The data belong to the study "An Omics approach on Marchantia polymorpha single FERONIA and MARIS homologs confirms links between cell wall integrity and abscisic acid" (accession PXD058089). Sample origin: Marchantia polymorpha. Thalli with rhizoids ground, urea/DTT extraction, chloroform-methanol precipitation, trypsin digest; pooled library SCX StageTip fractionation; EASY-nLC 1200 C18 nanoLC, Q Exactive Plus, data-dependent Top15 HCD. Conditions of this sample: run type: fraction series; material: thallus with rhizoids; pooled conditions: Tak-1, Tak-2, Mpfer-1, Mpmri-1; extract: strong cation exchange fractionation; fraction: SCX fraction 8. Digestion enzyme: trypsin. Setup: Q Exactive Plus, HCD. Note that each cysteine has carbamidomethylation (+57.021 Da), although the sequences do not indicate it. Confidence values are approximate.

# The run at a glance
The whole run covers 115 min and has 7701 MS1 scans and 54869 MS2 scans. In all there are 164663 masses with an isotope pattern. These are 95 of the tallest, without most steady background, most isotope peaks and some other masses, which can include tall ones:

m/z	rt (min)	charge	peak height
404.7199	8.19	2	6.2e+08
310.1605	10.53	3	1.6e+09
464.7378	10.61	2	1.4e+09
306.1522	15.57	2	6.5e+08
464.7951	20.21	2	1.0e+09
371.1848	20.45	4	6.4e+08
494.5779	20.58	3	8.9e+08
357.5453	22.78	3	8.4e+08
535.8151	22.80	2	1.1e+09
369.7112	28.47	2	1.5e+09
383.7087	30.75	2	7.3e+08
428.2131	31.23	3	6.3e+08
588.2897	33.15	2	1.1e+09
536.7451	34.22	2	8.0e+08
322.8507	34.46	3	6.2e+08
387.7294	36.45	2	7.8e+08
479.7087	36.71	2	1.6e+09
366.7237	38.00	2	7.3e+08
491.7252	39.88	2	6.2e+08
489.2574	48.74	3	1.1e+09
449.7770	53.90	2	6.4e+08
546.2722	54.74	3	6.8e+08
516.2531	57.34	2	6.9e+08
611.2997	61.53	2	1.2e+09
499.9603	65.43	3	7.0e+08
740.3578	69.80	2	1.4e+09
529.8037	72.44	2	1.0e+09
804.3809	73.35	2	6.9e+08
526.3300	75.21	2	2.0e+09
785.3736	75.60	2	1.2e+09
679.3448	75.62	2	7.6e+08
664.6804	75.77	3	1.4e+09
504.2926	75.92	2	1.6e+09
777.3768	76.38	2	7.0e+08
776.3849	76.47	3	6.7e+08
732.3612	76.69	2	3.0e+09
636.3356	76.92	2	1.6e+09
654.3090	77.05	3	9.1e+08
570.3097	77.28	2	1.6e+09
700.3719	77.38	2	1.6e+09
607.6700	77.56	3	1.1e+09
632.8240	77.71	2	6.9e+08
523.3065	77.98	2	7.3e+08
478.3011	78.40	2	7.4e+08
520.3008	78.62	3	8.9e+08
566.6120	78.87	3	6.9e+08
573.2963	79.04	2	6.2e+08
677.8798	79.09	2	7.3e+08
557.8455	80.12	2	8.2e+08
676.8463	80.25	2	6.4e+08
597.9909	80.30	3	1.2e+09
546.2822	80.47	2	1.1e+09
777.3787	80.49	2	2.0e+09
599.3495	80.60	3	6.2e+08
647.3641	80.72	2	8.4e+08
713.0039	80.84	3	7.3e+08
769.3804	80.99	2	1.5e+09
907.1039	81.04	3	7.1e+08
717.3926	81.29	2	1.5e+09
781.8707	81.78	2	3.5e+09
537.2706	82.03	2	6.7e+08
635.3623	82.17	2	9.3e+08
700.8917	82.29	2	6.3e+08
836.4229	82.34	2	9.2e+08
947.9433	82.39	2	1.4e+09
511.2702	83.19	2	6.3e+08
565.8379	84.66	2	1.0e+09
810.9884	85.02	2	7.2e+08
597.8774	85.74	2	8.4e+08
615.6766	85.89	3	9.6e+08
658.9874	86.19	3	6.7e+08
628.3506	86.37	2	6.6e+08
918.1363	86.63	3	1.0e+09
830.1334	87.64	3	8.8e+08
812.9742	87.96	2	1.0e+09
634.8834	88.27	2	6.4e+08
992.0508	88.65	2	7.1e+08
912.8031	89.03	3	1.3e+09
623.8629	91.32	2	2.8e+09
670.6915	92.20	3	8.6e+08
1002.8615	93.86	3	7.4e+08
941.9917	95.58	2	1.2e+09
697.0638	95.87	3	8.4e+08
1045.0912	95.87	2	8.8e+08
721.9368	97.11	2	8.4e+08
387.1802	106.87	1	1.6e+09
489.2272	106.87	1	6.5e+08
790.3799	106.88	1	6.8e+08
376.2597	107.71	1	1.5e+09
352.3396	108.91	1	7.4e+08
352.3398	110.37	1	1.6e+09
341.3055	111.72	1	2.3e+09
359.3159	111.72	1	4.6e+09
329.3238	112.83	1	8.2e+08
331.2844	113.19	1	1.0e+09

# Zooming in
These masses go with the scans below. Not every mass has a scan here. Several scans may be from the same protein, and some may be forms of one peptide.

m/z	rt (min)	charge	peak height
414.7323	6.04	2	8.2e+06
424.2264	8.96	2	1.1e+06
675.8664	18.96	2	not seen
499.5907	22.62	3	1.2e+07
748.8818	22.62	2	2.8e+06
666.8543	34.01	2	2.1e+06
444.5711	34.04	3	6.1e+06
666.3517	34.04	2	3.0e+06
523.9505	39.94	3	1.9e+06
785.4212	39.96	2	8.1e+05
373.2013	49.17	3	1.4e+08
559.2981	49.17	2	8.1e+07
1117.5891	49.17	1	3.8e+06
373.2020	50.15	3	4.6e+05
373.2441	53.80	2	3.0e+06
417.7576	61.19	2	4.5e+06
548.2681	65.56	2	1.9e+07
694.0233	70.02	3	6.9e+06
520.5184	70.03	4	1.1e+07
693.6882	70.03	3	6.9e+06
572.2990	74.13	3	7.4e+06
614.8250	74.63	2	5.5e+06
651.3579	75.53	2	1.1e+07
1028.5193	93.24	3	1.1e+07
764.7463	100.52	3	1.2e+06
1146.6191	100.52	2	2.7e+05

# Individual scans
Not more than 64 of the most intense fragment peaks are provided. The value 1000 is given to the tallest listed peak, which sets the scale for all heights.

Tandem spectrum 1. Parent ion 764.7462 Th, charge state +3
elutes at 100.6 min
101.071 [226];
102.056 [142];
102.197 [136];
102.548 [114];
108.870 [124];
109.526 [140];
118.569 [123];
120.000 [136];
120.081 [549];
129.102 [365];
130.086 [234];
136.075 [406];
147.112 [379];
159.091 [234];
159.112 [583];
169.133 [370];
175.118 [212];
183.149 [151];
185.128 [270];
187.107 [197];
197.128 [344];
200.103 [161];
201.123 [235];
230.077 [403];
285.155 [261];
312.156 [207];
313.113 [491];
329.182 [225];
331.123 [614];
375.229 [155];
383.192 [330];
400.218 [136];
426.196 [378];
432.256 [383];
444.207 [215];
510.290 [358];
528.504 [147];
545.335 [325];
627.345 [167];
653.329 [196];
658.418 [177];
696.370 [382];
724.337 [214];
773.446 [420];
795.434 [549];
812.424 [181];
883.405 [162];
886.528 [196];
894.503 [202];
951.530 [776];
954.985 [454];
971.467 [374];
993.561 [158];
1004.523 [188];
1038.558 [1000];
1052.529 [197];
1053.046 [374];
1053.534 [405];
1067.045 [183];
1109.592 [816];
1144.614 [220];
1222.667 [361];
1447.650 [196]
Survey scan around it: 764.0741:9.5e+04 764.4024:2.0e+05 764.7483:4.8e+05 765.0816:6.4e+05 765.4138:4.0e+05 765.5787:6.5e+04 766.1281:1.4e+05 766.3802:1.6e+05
Proposed peptides:
  DNTIAQVTGAVIASGVVWSLYK 0.99
From: LysM domain-containing protein (AXG93_3265s1020, A0A176VM98)
Annotated peaks: Q immonium (101.071); y1-H2O (129.102); y1-NH3 (130.086); Y immonium (136.075); y1 (147.112); W immonium (159.091); internal-IA (185.128); internal-AQ (200.103); internal-VT (201.123); b2 (230.077); b3-H2O (313.113); internal-NTI (329.182); b3 (331.123); internal-NTIA (400.218); b4-H2O (426.196); b4 (444.207); y4 (510.290); y5 (696.370); y6 (795.434); b9-NH3 (883.405); y7 (894.503); y8 (951.530); b10 (971.467); y9 (1038.558); b11-H2O (1052.529); y10 (1109.592); y11 (1222.667)

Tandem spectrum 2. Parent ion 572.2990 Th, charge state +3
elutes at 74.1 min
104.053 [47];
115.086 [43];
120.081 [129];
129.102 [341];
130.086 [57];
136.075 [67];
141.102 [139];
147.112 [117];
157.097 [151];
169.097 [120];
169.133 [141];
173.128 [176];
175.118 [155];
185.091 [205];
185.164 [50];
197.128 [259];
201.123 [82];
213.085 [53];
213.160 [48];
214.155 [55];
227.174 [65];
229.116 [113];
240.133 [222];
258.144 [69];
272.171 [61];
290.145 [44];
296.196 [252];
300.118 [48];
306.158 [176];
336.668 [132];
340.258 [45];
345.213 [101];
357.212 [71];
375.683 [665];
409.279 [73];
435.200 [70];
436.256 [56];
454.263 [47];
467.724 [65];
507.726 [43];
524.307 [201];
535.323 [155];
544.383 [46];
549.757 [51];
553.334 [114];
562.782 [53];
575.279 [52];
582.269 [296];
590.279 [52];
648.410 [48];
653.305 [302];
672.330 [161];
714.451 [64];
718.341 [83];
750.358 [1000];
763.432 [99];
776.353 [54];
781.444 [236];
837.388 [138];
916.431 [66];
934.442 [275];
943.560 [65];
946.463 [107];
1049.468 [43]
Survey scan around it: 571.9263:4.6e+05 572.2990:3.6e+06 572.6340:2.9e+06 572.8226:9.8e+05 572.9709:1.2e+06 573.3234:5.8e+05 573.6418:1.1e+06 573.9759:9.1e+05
Proposed peptides:
  EKPVVIDPSPAFEMR 0.99
From: Peptidase M16 N-terminal domain-containing protein (Mp_3g04410, A0AAF6AXD4)
Annotated peaks: M immonium (104.053); F immonium (120.081); internal-PS-CO (157.097); b3-H2O^2 (169.097); internal-PV-CO (169.133); y1 (175.118); internal-PS (185.091); internal-VI-CO (185.164); internal-PV (197.128); internal-ID-CO (201.123); internal-DP (213.085); internal-VI (213.160); internal-ID (229.116); b2-H2O (240.133); b2 (258.144); internal-PVV (296.196); internal-DPS (300.118); y2 (306.158); y6^2 (375.683); internal-PVVI (409.279); y3 (435.200); b4-H2O (436.256); b4 (454.263); y8^2 (467.724); internal-PVVID (524.307); b5-H2O (535.323); b5 (553.334); y4 (582.269); b6-H2O (648.410); y5 (653.305); y12-NH3^2 (672.330); y6 (750.358); b7-H2O (763.432); b7 (781.444); y7 (837.388); y8-H2O (916.431); y8 (934.442); y9 (1049.468)

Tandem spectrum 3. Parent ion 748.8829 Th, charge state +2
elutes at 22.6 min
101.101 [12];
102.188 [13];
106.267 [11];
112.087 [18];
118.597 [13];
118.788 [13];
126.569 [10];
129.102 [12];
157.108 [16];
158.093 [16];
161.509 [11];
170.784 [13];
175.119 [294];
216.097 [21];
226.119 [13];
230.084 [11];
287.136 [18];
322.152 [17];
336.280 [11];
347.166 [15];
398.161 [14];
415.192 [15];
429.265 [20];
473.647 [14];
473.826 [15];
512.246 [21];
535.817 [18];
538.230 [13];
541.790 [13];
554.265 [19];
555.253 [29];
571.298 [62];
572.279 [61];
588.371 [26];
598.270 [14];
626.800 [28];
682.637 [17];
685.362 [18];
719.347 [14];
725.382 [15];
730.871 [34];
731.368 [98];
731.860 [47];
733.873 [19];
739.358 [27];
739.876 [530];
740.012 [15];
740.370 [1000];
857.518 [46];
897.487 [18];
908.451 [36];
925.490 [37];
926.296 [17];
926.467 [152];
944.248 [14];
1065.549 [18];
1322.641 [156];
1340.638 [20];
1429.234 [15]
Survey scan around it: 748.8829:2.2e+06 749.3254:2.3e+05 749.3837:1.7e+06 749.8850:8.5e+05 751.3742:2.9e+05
Proposed peptides:
  QSAQRPGSLPQGDR 0.99
From: AIR9-like A9 domain-containing protein (AXG93_1356s1290, A0A176WSX8)
Annotated peaks: R-NH3 immonium (112.087); y1-H2O (157.108); y1-NH3 (158.093); y1 (175.119); b2 (216.097); internal-PQ (226.119); b3 (287.136); y3 (347.166); b4-NH3 (398.161); b4 (415.192); y10^2 (541.790); b5-NH3 (554.265); y5-NH3 (555.253); b5 (571.298); y5 (572.279); y6 (685.362); b7 (725.382); precursor-H2O^2 (739.876); precursor-NH3^2 (740.370); a9 (897.487); b9-NH3 (908.451); b9 (925.490); y9 (926.467); y10-NH3 (1065.549); b13 (1322.641)

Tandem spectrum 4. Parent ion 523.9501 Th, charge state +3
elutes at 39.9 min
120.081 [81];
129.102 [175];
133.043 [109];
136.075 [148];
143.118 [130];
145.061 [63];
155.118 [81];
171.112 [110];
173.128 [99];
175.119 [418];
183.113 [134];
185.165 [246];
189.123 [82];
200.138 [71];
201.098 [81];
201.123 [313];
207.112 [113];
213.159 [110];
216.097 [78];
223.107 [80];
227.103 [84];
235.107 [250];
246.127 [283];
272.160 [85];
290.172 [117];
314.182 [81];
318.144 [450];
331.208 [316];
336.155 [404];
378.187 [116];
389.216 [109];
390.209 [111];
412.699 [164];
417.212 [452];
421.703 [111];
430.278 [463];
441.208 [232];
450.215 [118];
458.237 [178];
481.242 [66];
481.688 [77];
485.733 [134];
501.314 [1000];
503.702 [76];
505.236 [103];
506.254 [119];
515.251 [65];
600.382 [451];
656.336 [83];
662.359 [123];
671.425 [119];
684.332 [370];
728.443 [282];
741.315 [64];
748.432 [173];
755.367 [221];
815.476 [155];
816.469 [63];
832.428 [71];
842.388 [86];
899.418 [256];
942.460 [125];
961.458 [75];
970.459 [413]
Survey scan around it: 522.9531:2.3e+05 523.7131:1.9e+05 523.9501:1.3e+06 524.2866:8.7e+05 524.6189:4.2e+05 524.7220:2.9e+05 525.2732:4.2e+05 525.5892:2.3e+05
Proposed peptides:
  ARETPEASGAVAVGVR 0.99
From: Peptidase M16 N-terminal domain-containing protein (Mp_3g04410, A0AAF6AXD4)
Annotated peaks: internal-AV-CO (143.118); internal-SG (145.061); internal-AV (171.112); y1 (175.119); internal-ASG (216.097); internal-PE (227.103); y3-NH3 (314.182); y3 (331.208); b7^2 (378.187); b8-H2O^2 (412.699); b8^2 (421.703); y4 (430.278); b4-NH3 (441.208); b9^2 (450.215); b4 (458.237); b10^2 (485.733); y5 (501.314); y6 (600.382); a6 (656.336); y7 (671.425); b6 (684.332); y8 (728.443); b7 (755.367); y9 (815.476); b9 (899.418); a10 (942.460); b10 (970.459)

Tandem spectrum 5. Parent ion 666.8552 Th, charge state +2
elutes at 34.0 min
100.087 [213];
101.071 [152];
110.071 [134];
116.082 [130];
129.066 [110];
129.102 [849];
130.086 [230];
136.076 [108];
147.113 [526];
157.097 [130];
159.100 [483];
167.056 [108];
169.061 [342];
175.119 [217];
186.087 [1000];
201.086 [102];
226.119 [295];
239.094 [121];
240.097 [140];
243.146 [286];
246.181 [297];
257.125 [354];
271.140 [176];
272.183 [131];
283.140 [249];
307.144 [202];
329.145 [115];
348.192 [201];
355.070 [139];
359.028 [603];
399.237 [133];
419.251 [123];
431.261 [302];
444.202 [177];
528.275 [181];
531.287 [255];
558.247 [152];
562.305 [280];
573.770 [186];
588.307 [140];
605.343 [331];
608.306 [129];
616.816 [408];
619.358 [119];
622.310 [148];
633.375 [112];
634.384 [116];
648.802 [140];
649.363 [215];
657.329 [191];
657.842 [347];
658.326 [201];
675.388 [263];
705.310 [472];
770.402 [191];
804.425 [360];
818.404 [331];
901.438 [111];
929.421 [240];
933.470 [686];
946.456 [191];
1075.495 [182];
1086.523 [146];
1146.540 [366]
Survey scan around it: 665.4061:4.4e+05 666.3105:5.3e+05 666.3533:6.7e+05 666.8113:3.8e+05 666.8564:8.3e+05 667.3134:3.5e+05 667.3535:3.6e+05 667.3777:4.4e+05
Proposed peptides:
  VGNKEEIMGQVK as its M+1 isotope 0.99
From: C2 domain-containing protein (AXG93_1112s1290, A0A176WCK5)
Annotated peaks: Q immonium (101.071); a2 (129.102); y1-NH3 (130.086); y1 (147.113); b2 (157.097); internal-GQ (186.087); a3 (243.146); y2 (246.181); b3 (271.140); b4 (399.237); y4 (431.261); b5 (528.275); y9^2 (531.287); y5 (562.305); y10^2 (588.307); y11-NH3^2 (608.306); y11^2 (616.816); b6 (657.329); precursor-NH3^2 (657.842); b6+i (658.326); y6 (675.388); b7 (770.402); y7 (804.425); b8 (901.438); y8 (933.470); b10 (1086.523)

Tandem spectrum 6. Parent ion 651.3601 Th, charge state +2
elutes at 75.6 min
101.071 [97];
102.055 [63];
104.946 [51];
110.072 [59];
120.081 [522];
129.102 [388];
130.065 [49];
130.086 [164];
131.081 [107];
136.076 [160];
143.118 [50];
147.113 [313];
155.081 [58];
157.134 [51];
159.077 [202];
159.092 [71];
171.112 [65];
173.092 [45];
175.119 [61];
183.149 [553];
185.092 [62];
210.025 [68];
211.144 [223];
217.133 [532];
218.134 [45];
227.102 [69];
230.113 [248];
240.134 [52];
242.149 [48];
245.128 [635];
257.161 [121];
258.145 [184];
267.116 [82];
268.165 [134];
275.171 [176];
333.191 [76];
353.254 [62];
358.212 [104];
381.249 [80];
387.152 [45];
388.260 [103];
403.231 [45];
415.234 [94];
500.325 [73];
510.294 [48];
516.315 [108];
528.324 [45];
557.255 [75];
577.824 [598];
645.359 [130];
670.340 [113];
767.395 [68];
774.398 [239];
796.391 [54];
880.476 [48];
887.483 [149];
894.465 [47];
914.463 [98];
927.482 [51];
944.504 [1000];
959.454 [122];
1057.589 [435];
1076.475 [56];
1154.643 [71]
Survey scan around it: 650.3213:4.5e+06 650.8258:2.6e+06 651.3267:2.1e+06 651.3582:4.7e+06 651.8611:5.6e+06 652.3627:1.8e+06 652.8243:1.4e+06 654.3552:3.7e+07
Proposed peptides:
  FPIGLEEQIQK 0.99
From: Peptidase M16 N-terminal domain-containing protein (Mp_3g04410, A0AAF6AXD4)
Annotated peaks: Q immonium (101.071); E immonium (102.055); F immonium (120.081); y1-H2O (129.102); y1-NH3 (130.086); internal-IG-CO (143.118); y1 (147.113); internal-IG (171.112); internal-PI-CO (183.149); internal-PI (211.144); a2 (217.133); internal-QI (242.149); b2 (245.128); y2-H2O (257.161); y2-NH3 (258.145); internal-PIG (268.165); y2 (275.171); b3 (358.212); internal-PIGL (381.249); internal-EEQ (387.152); y3 (388.260); b4 (415.234); internal-PIGLE (510.294); y4 (516.315); y10^2 (577.824); y5 (645.359); y6 (774.398); y7 (887.483); b8 (914.463); y8-NH3 (927.482); y8 (944.504); y9 (1057.589); y10 (1154.643)

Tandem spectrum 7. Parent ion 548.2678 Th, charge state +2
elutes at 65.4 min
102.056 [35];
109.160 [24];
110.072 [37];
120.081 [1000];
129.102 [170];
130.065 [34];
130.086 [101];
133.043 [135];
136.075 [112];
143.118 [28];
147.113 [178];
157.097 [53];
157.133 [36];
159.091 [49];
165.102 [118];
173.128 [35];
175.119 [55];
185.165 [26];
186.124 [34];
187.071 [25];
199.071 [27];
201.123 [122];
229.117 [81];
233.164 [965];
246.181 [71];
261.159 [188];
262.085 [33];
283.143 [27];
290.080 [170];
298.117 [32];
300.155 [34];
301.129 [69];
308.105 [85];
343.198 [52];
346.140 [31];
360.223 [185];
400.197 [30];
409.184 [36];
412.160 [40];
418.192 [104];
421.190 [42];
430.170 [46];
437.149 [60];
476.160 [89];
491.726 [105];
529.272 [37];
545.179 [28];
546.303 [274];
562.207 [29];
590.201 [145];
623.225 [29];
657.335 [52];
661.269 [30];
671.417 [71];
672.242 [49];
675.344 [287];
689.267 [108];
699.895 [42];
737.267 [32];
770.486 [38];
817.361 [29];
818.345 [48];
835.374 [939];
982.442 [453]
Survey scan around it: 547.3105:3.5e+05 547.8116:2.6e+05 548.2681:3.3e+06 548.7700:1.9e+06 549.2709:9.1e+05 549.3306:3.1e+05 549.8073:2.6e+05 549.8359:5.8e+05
Proposed peptides:
  IFCEWNVK 0.99
From: 4a-hydroxytetrahydrobiopterin dehydratase (AXG93_2415s1570, A0A176VWP9)
Annotated peaks: E immonium (102.056); F immonium (120.081); y1-H2O (129.102); y1-NH3 (130.086); C(cam) immonium (133.043); y1 (147.113); W immonium (159.091); a2 (233.164); y2 (246.181); b2 (261.159); internal-CE-CO (262.085); internal-CE (290.080); internal-WN (301.129); internal-FC (308.105); y3-NH3 (343.198); y3 (360.223); internal-WNV (400.197); y6-H2O^2 (409.184); internal-EWN-H2O (412.160); y6^2 (418.192); b3 (421.190); internal-EWN (430.170); internal-FCE (437.149); internal-CEW (476.160); y7^2 (491.726); y4-NH3 (529.272); y4 (546.303); internal-CEWN (590.201); internal-FCEW (623.225); y5-H2O (657.335); y5 (675.344); y6-H2O (817.361); y6-NH3 (818.345); y6 (835.374); y7 (982.442)

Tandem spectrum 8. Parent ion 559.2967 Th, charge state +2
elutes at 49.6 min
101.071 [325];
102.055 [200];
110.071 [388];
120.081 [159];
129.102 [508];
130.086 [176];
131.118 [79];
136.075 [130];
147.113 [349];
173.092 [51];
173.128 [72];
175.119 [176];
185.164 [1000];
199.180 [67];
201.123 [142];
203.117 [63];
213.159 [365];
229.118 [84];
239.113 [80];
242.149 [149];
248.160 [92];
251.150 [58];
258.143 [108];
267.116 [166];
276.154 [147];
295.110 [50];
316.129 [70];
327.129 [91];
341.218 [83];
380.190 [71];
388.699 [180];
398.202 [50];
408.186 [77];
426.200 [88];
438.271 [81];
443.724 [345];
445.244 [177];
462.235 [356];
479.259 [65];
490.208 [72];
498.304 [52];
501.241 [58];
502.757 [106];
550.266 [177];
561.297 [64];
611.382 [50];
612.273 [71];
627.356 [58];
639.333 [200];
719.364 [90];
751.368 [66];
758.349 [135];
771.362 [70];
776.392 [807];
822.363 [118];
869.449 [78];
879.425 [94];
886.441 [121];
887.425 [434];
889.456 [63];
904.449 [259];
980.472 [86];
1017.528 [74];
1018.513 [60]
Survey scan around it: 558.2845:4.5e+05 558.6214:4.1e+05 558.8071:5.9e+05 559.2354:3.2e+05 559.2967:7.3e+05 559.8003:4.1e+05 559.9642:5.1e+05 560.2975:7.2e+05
Proposed peptides:
  LDIHYEVTK 0.99
From: LysM domain-containing protein (AXG93_3265s1020, A0A176VM98)
Annotated peaks: E immonium (102.055); H immonium (110.071); y1-H2O (129.102); y1-NH3 (130.086); Y immonium (136.075); y1 (147.113); a2 (201.123); b2 (229.118); y2 (248.160); y6-NH3^2 (380.190); y6^2 (388.699); y7^2 (445.244); b4 (479.259); y8^2 (502.757); y5 (639.333); b6 (771.362); y6 (776.392)
Apparently also in the isolation window: VLQGGTVWEK, 2+, precursor 558.81. Ions: b2 (213.159); y2 (276.154); b3 (341.218); y3 (462.235); y4 (561.297); y8 (904.449); y9 (1017.528)

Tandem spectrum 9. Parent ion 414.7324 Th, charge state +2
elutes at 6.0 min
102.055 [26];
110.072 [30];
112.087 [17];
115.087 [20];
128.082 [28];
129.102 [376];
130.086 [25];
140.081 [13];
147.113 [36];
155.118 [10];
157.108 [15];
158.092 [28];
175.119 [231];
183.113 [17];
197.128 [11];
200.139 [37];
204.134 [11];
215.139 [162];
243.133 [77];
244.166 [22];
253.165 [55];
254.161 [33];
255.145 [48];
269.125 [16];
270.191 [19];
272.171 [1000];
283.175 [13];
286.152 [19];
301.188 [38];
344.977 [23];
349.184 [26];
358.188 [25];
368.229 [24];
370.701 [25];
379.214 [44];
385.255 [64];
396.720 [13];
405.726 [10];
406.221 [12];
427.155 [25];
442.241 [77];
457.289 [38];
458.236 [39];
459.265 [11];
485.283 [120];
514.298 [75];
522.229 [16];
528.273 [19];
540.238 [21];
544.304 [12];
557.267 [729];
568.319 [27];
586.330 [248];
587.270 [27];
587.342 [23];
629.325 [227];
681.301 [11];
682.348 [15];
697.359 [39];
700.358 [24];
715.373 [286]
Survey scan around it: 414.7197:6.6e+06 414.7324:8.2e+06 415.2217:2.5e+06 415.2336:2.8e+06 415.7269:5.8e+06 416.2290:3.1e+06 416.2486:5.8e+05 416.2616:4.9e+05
Proposed peptides:
  LEERPGK 0.99
From: C2 domain-containing protein (AXG93_1112s1290, A0A176WCK5)
Annotated peaks: E immonium (102.055); R-NH3 immonium (112.087); y1-H2O (129.102); y1-NH3 (130.086); y1 (147.113); y2 (204.134); a2 (215.139); b2 (243.133); y3-H2O (283.175); y3 (301.188); y6-H2O^2 (349.184); y6^2 (358.188); precursor-H2O^2 (405.726); precursor-NH3^2 (406.221); y4 (457.289); b4 (528.273); y5-H2O (568.319); y5 (586.330); b6 (682.348); y6-H2O (697.359); y6 (715.373)

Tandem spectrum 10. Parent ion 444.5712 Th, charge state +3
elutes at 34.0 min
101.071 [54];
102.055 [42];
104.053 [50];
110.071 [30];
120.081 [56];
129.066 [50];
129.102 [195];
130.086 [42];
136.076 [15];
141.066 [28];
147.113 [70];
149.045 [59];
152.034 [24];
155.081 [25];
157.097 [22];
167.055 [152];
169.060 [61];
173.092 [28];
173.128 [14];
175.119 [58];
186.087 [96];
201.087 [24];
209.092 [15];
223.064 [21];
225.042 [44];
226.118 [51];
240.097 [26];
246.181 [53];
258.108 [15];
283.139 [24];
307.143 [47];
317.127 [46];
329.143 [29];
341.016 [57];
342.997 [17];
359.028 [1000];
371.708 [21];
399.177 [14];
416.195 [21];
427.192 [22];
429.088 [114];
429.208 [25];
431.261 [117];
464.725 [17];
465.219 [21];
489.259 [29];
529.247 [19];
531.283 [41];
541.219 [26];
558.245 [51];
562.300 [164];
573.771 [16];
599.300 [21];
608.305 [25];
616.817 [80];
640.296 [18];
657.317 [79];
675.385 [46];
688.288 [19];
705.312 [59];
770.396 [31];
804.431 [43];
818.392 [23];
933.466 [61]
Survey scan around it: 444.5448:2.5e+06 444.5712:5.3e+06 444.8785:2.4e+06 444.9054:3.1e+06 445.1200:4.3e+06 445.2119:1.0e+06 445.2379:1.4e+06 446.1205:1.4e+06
Proposed peptides:
  VGNKEEIMGQVK 0.99
From: C2 domain-containing protein (AXG93_1112s1290, A0A176WCK5)
Annotated peaks: Q immonium (101.071); E immonium (102.055); M immonium (104.053); a2 (129.102); y1-NH3 (130.086); y1 (147.113); b2 (157.097); y2 (246.181); internal-MGQ (317.127); internal-MGQV (416.195); internal-GNKE (429.208); y4 (431.261); y9^2 (531.283); y5 (562.300); y11-NH3^2 (608.305); y11^2 (616.817); b6-NH3 (640.296); b6 (657.317); y6 (675.385); b7 (770.396); y7 (804.431); y8 (933.466)

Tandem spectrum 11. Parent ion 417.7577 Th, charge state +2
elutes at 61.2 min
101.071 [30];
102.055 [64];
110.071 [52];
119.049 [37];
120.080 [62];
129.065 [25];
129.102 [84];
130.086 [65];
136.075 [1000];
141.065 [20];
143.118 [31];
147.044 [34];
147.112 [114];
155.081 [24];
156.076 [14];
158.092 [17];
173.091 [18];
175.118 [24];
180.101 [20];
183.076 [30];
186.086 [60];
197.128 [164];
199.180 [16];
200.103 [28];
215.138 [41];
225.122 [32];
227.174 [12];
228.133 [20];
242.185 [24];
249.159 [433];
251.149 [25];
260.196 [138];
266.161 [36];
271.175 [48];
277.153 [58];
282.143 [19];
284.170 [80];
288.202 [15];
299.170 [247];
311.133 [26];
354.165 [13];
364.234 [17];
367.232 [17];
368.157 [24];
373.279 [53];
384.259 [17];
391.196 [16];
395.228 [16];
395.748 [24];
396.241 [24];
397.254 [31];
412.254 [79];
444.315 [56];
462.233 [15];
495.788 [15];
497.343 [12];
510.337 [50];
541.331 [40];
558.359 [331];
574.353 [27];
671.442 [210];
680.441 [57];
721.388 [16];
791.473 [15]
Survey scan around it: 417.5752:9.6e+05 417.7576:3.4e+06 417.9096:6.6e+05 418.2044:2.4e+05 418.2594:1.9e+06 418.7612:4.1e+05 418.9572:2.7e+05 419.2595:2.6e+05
Proposed peptides:
  YLNALLK 0.99
From: Peptidase M16 N-terminal domain-containing protein (Mp_3g04410, A0AAF6AXD4)
Annotated peaks: y1-H2O (129.102); y1-NH3 (130.086); Y immonium (136.075); y1 (147.112); internal-NA-CO (158.092); internal-NA (186.086); internal-LL-CO (199.180); internal-LL (227.174); internal-LN (228.133); y2-H2O (242.185); a2 (249.159); y2 (260.196); b2 (277.153); internal-LNA (299.170); y3 (373.279); b3 (391.196); internal-LNAL (412.254); y4 (444.315); b4 (462.233); y5-NH3 (541.331); y5 (558.359); y6 (671.442)

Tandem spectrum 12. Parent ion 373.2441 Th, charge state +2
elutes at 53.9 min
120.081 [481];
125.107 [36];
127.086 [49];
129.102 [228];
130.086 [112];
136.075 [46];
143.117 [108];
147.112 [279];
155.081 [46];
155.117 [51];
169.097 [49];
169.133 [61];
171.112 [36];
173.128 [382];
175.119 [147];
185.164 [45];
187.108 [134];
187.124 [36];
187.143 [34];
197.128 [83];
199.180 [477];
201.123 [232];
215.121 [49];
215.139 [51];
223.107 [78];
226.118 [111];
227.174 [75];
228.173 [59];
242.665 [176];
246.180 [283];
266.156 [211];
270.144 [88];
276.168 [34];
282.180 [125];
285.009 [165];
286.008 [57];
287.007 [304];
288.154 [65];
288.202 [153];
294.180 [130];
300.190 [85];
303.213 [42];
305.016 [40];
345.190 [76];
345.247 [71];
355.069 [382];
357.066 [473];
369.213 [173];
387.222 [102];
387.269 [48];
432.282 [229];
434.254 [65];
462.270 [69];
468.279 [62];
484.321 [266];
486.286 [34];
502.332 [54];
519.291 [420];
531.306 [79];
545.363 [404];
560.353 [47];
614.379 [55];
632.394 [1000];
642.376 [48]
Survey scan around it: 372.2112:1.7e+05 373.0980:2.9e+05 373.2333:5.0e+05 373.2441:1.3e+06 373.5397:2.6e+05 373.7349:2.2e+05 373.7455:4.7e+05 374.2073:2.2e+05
Proposed peptides:
  LSLSVVK 0.98
From: Peptidase M16 N-terminal domain-containing protein (Mp_3g04410, A0AAF6AXD4)
Annotated peaks: y1-H2O (129.102); y1-NH3 (130.086); y1 (147.112); a2 (173.128); b2 (201.123); y2 (246.180); internal-SLS-H2O (270.144); internal-LSV-H2O (282.180); internal-SLS (288.154); internal-LSV (300.190); y3 (345.247); internal-SLSV (387.222); y4 (432.282); y5 (545.363); y6-H2O (614.379); y6 (632.394)

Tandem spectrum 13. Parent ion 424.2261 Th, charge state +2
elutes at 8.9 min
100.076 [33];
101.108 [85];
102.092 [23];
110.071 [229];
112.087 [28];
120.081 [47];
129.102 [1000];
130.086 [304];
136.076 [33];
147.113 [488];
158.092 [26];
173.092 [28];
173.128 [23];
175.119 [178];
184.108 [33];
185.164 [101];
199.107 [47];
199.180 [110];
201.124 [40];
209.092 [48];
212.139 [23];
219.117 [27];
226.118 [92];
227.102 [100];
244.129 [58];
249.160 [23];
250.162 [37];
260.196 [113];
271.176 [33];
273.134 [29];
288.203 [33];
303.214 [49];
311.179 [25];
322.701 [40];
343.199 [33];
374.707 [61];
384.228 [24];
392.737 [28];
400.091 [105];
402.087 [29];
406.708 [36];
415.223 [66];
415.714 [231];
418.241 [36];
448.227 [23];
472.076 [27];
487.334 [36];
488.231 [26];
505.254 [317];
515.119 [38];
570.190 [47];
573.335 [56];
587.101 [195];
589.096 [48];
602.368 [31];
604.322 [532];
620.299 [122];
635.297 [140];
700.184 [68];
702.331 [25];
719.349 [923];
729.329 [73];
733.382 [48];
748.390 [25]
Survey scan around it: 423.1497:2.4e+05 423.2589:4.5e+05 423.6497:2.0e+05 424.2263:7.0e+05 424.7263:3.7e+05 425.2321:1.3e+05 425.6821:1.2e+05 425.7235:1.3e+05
Proposed peptides:
  KDVGCIR 0.99
From: Peptidase M16 N-terminal domain-containing protein (Mp_3g04410, A0AAF6AXD4)
Annotated peaks: a1 (101.108); R-NH3 immonium (112.087); y1-NH3 (158.092); y1 (175.119); b2-H2O (226.118); b2-NH3 (227.102); b2 (244.129); y2-NH3 (271.176); y2 (288.203); b3 (343.199); precursor-H2O^2 (415.223); precursor-NH3^2 (415.714); y4-NH3 (488.231); y4 (505.254); y5 (604.322); y6 (719.349)

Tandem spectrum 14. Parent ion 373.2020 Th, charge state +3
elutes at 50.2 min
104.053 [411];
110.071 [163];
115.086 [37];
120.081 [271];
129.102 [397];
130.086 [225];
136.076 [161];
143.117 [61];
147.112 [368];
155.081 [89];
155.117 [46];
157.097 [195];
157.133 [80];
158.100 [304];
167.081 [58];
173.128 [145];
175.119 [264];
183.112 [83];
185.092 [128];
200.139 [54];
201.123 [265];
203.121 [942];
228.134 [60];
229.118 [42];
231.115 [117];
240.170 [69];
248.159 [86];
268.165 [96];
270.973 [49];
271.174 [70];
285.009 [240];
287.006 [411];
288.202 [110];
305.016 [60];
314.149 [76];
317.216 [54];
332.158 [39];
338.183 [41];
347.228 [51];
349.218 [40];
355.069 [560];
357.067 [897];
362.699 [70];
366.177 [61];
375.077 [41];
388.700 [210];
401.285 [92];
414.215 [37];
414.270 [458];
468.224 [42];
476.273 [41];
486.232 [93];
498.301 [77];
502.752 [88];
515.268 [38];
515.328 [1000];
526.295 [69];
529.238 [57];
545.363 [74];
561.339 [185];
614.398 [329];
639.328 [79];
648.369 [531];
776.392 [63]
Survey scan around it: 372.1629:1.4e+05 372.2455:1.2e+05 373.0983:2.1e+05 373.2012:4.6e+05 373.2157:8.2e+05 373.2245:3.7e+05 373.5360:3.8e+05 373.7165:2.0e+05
Same neutral mass as scan 8, in a different charge state. Recurring here: that scan's b2, y1, y2, y5, y6, y6^2 and y8^2.
Proposed peptides:
  LDIHYEVTK 0.99
From: LysM domain-containing protein (AXG93_3265s1020, A0A176VM98)
Annotated peaks: H immonium (110.071); y1-H2O (129.102); y1-NH3 (130.086); Y immonium (136.076); y1 (147.112); a2 (201.123); b2 (229.118); y2 (248.159); y3 (347.228); y6^2 (388.700); y4 (476.273); y8^2 (502.752); y5 (639.328); y6 (776.392)

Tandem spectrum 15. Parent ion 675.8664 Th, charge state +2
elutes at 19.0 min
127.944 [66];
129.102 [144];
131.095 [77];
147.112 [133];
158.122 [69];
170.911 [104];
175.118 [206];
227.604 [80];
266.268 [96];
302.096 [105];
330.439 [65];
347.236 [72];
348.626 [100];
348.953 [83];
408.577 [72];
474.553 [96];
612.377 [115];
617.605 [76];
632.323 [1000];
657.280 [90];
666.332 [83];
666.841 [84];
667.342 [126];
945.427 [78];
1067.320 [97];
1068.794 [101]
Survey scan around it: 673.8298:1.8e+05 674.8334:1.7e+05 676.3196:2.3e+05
Proposed peptides: no reliable match

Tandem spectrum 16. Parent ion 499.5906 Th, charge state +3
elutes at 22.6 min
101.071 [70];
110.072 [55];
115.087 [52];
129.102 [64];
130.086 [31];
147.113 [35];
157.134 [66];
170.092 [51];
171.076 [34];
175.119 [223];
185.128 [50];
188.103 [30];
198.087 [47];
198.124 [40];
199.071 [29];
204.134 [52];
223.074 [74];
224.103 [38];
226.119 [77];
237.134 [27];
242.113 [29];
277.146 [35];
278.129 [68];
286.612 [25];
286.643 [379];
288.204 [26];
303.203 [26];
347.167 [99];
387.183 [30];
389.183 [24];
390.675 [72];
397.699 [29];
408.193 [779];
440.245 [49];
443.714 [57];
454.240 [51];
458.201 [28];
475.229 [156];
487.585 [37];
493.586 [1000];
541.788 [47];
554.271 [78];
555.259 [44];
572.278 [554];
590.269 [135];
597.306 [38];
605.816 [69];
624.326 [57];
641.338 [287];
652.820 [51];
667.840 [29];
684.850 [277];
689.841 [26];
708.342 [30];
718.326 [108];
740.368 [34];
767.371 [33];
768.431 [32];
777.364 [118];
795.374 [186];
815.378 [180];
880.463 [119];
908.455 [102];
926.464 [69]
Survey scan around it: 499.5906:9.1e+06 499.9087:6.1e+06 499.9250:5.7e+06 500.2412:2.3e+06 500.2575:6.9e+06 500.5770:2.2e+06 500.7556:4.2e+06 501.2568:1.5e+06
The same neutral mass as scan 3, at another charge and at about the same time. The peaks in common include scan 3's y1, y3, y5, y9 and y10^2.
Proposed peptides:
  QSAQRPGSLPQGDR 0.99
From: AIR9-like A9 domain-containing protein (AXG93_1356s1290, A0A176WSX8)
Annotated peaks: a1 (101.071); y1 (175.119); a2 (188.103); b2-H2O (198.087); internal-PQ-CO (198.124); b2-NH3 (199.071); internal-PGS-H2O (224.103); internal-PQ (226.119); internal-PGS (242.113); b5-H2O^2 (277.146); y5-NH3^2 (278.129); y5^2 (286.643); y3 (347.167); b8-H2O^2 (397.699); b9-H2O^2 (454.240); y4-NH3 (458.201); y4 (475.229); precursor-H2O^3 (493.586); y10^2 (541.788); b5-NH3 (554.271); y5 (572.278); y11-NH3^2 (597.306); y11^2 (605.816); y12^2 (641.338); b13-H2O^2 (652.820); y13^2 (684.850); b7-NH3 (708.342); b8-NH3 (795.374); b9-NH3 (908.455); y9 (926.464)

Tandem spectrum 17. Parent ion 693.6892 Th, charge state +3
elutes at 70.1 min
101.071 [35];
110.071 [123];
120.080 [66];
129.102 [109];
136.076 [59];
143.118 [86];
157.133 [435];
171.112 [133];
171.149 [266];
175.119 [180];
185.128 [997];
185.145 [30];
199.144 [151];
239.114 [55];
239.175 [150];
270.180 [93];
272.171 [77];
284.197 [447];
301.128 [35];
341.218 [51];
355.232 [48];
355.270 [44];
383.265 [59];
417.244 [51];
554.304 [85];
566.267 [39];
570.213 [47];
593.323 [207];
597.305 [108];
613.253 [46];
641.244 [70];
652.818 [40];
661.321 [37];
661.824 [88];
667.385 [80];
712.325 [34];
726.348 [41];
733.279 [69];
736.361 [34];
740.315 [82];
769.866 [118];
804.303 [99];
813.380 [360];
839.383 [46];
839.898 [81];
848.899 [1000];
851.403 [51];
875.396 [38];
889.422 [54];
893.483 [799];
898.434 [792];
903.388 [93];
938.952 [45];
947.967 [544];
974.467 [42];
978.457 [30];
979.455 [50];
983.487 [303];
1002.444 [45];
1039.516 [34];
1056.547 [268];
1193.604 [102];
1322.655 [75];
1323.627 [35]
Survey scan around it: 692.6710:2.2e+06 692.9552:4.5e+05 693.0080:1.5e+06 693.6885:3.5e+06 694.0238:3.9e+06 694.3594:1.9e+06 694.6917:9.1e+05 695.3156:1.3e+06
Proposed peptides:
  IAVVASSEEHYPELHLER 0.99
From: 4a-hydroxytetrahydrobiopterin dehydratase (AXG93_2415s1570, A0A176VWP9)
Annotated peaks: H immonium (110.071); Y immonium (136.076); internal-AV-CO (143.118); a2 (157.133); internal-AV (171.112); internal-VV-CO (171.149); y1 (175.119); b2 (185.128); internal-VV (199.144); internal-AVV (270.180); b3 (284.197); internal-HY (301.128); internal-AVVA (341.218); a4 (355.270); b4 (383.265); y3 (417.244); y4 (554.304); y9^2 (597.305); y10-H2O^2 (652.818); y10^2 (661.824); y5 (667.385); y11^2 (726.348); y12^2 (769.866); y13^2 (813.380); y14-H2O^2 (839.898); y14^2 (848.899); y15-H2O^2 (889.422); y7 (893.483); y15^2 (898.434); y16^2 (947.967); y17^2 (983.487); y8-NH3 (1039.516); y8 (1056.547); y9 (1193.604); y10 (1322.655)

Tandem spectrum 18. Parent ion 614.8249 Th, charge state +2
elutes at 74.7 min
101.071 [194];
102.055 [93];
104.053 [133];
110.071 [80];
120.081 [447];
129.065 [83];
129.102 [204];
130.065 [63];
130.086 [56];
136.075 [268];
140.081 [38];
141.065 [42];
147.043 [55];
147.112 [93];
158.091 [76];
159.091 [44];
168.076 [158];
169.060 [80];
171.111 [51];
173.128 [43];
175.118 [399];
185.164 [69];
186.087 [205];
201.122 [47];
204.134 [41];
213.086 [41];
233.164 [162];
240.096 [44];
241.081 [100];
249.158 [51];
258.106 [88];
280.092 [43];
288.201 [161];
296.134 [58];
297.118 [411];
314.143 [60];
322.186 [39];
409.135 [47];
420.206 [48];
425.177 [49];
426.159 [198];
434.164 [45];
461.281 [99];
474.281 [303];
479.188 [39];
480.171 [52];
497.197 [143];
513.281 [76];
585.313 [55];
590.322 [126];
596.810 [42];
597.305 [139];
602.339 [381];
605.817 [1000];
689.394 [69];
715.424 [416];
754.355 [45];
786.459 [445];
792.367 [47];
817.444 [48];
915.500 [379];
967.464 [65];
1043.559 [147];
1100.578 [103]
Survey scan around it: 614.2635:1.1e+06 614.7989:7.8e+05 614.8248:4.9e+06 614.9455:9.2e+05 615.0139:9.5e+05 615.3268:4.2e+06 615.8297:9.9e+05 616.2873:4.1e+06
Proposed peptides:
  QGQEALQWLR 0.99
From: C2 domain-containing protein (AXG93_1112s1290, A0A176WCK5)
Annotated peaks: a1 (101.071); E immonium (102.055); a2 (158.091); W immonium (159.091); b2-H2O (168.076); b2-NH3 (169.060); y1 (175.118); b2 (186.087); internal-QE-H2O (240.096); internal-QE (258.106); y2 (288.201); b3-H2O (296.134); b3-NH3 (297.118); b3 (314.143); b4-H2O (425.177); b4-NH3 (426.159); y3 (474.281); b5-NH3 (497.197); y8-H2O^2 (513.281); y4-NH3 (585.313); y4 (602.339); precursor-H2O^2 (605.817); y5 (715.424); y6 (786.459); y7 (915.500); y8 (1043.559); y9 (1100.578)

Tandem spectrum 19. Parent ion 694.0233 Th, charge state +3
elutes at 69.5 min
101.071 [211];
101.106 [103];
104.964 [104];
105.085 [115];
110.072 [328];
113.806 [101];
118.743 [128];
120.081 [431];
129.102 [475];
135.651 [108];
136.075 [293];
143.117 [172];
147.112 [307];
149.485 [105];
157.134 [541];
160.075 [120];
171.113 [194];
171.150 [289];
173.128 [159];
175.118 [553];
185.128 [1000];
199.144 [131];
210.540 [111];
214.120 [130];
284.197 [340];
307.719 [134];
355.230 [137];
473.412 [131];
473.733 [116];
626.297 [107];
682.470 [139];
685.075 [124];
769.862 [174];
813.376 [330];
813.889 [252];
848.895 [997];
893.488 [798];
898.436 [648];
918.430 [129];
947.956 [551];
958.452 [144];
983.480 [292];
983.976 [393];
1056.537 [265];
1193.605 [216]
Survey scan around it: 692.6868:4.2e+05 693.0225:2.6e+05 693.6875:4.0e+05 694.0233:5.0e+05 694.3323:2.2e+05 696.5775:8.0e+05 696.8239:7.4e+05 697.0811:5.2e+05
Proposed peptides:
  IAVVASSEEHYPELHLER as its M+1 isotope 0.99
From: 4a-hydroxytetrahydrobiopterin dehydratase (AXG93_2415s1570, A0A176VWP9)
Annotated peaks: H immonium (110.072); Y immonium (136.075); internal-AV-CO (143.117); a2 (157.134); internal-AV (171.113); internal-VV-CO (171.150); y1 (175.118); b2 (185.128); internal-VV (199.144); b3 (284.197); y12^2 (769.862); y13^2 (813.376); y14^2 (848.895); y7 (893.488); y15^2 (898.436); y16^2 (947.956); y17^2 (983.480); y17^2+i (983.976); y8 (1056.537); y9 (1193.605)

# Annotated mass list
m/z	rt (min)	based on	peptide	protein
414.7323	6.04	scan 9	LEERPGK	C2 domain-containing protein (A0A176WCK5)
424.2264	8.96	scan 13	KDVGCIR	Peptidase M16 N-terminal domain-containing protein (A0AAF6AXD4)
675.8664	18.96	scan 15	no label	-
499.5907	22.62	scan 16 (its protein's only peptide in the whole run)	QSAQRPGSLPQGDR	AIR9-like A9 domain-containing protein (A0A176WSX8) (rests on one peptide)
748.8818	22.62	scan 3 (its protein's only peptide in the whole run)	QSAQRPGSLPQGDR	AIR9-like A9 domain-containing protein (A0A176WSX8) (rests on one peptide)
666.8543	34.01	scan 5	VGNKEEIMGQVK as its M+1 isotope	C2 domain-containing protein (A0A176WCK5)
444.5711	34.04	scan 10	VGNKEEIMGQVK	C2 domain-containing protein (A0A176WCK5)
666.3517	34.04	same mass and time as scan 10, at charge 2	VGNKEEIMGQVK	C2 domain-containing protein (A0A176WCK5)
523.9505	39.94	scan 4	ARETPEASGAVAVGVR	Peptidase M16 N-terminal domain-containing protein (A0AAF6AXD4)
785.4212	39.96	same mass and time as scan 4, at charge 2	ARETPEASGAVAVGVR	Peptidase M16 N-terminal domain-containing protein (A0AAF6AXD4)
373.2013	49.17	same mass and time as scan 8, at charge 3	LDIHYEVTK	LysM domain-containing protein (A0A176VM98)
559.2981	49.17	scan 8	LDIHYEVTK	LysM domain-containing protein (A0A176VM98)
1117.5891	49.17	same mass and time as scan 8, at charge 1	LDIHYEVTK	LysM domain-containing protein (A0A176VM98)
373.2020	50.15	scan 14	LDIHYEVTK	LysM domain-containing protein (A0A176VM98)
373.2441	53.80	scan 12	LSLSVVK	Peptidase M16 N-terminal domain-containing protein (A0AAF6AXD4)
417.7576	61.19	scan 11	YLNALLK	Peptidase M16 N-terminal domain-containing protein (A0AAF6AXD4)
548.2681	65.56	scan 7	IFCEWNVK	4a-hydroxytetrahydrobiopterin dehydratase (A0A176VWP9)
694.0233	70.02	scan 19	IAVVASSEEHYPELHLER as its M+1 isotope	4a-hydroxytetrahydrobiopterin dehydratase (A0A176VWP9)
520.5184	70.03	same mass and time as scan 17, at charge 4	IAVVASSEEHYPELHLER	4a-hydroxytetrahydrobiopterin dehydratase (A0A176VWP9)
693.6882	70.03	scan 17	IAVVASSEEHYPELHLER	4a-hydroxytetrahydrobiopterin dehydratase (A0A176VWP9)
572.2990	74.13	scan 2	EKPVVIDPSPAFEMR	Peptidase M16 N-terminal domain-containing protein (A0AAF6AXD4)
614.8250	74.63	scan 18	QGQEALQWLR	C2 domain-containing protein (A0A176WCK5)
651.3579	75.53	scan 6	FPIGLEEQIQK	Peptidase M16 N-terminal domain-containing protein (A0AAF6AXD4)
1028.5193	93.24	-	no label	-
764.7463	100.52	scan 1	DNTIAQVTGAVIASGVVWSLYK	LysM domain-containing protein (A0A176VM98)
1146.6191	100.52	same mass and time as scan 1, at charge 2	DNTIAQVTGAVIASGVVWSLYK	LysM domain-containing protein (A0A176VM98)

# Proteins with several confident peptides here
- Scans 1, 8 and 14: 2 peptides of LysM domain-containing protein (AXG93_3265s1020, A0A176VM98). These scans cover residues 20-41 and 74-82 of its 174 residues.
- Scans 2, 4, 6, 11, 12 and 13: 6 peptides of Peptidase M16 N-terminal domain-containing protein (Mp_3g04410, A0AAF6AXD4). These scans cover residues 382-392, 594-600, 797-812, 930-936, 988-1002 and 1196-1202 of its 1278 residues.
- Scans 5, 9, 10 and 18: 3 peptides of C2 domain-containing protein (AXG93_1112s1290, A0A176WCK5). These scans cover residues 101-110, 313-319 and 438-449 of its 1123 residues.
- Scans 7, 17 and 19: 2 peptides of 4a-hydroxytetrahydrobiopterin dehydratase (AXG93_2415s1570, A0A176VWP9). These scans cover residues 156-163 and 175-192 of its 235 residues.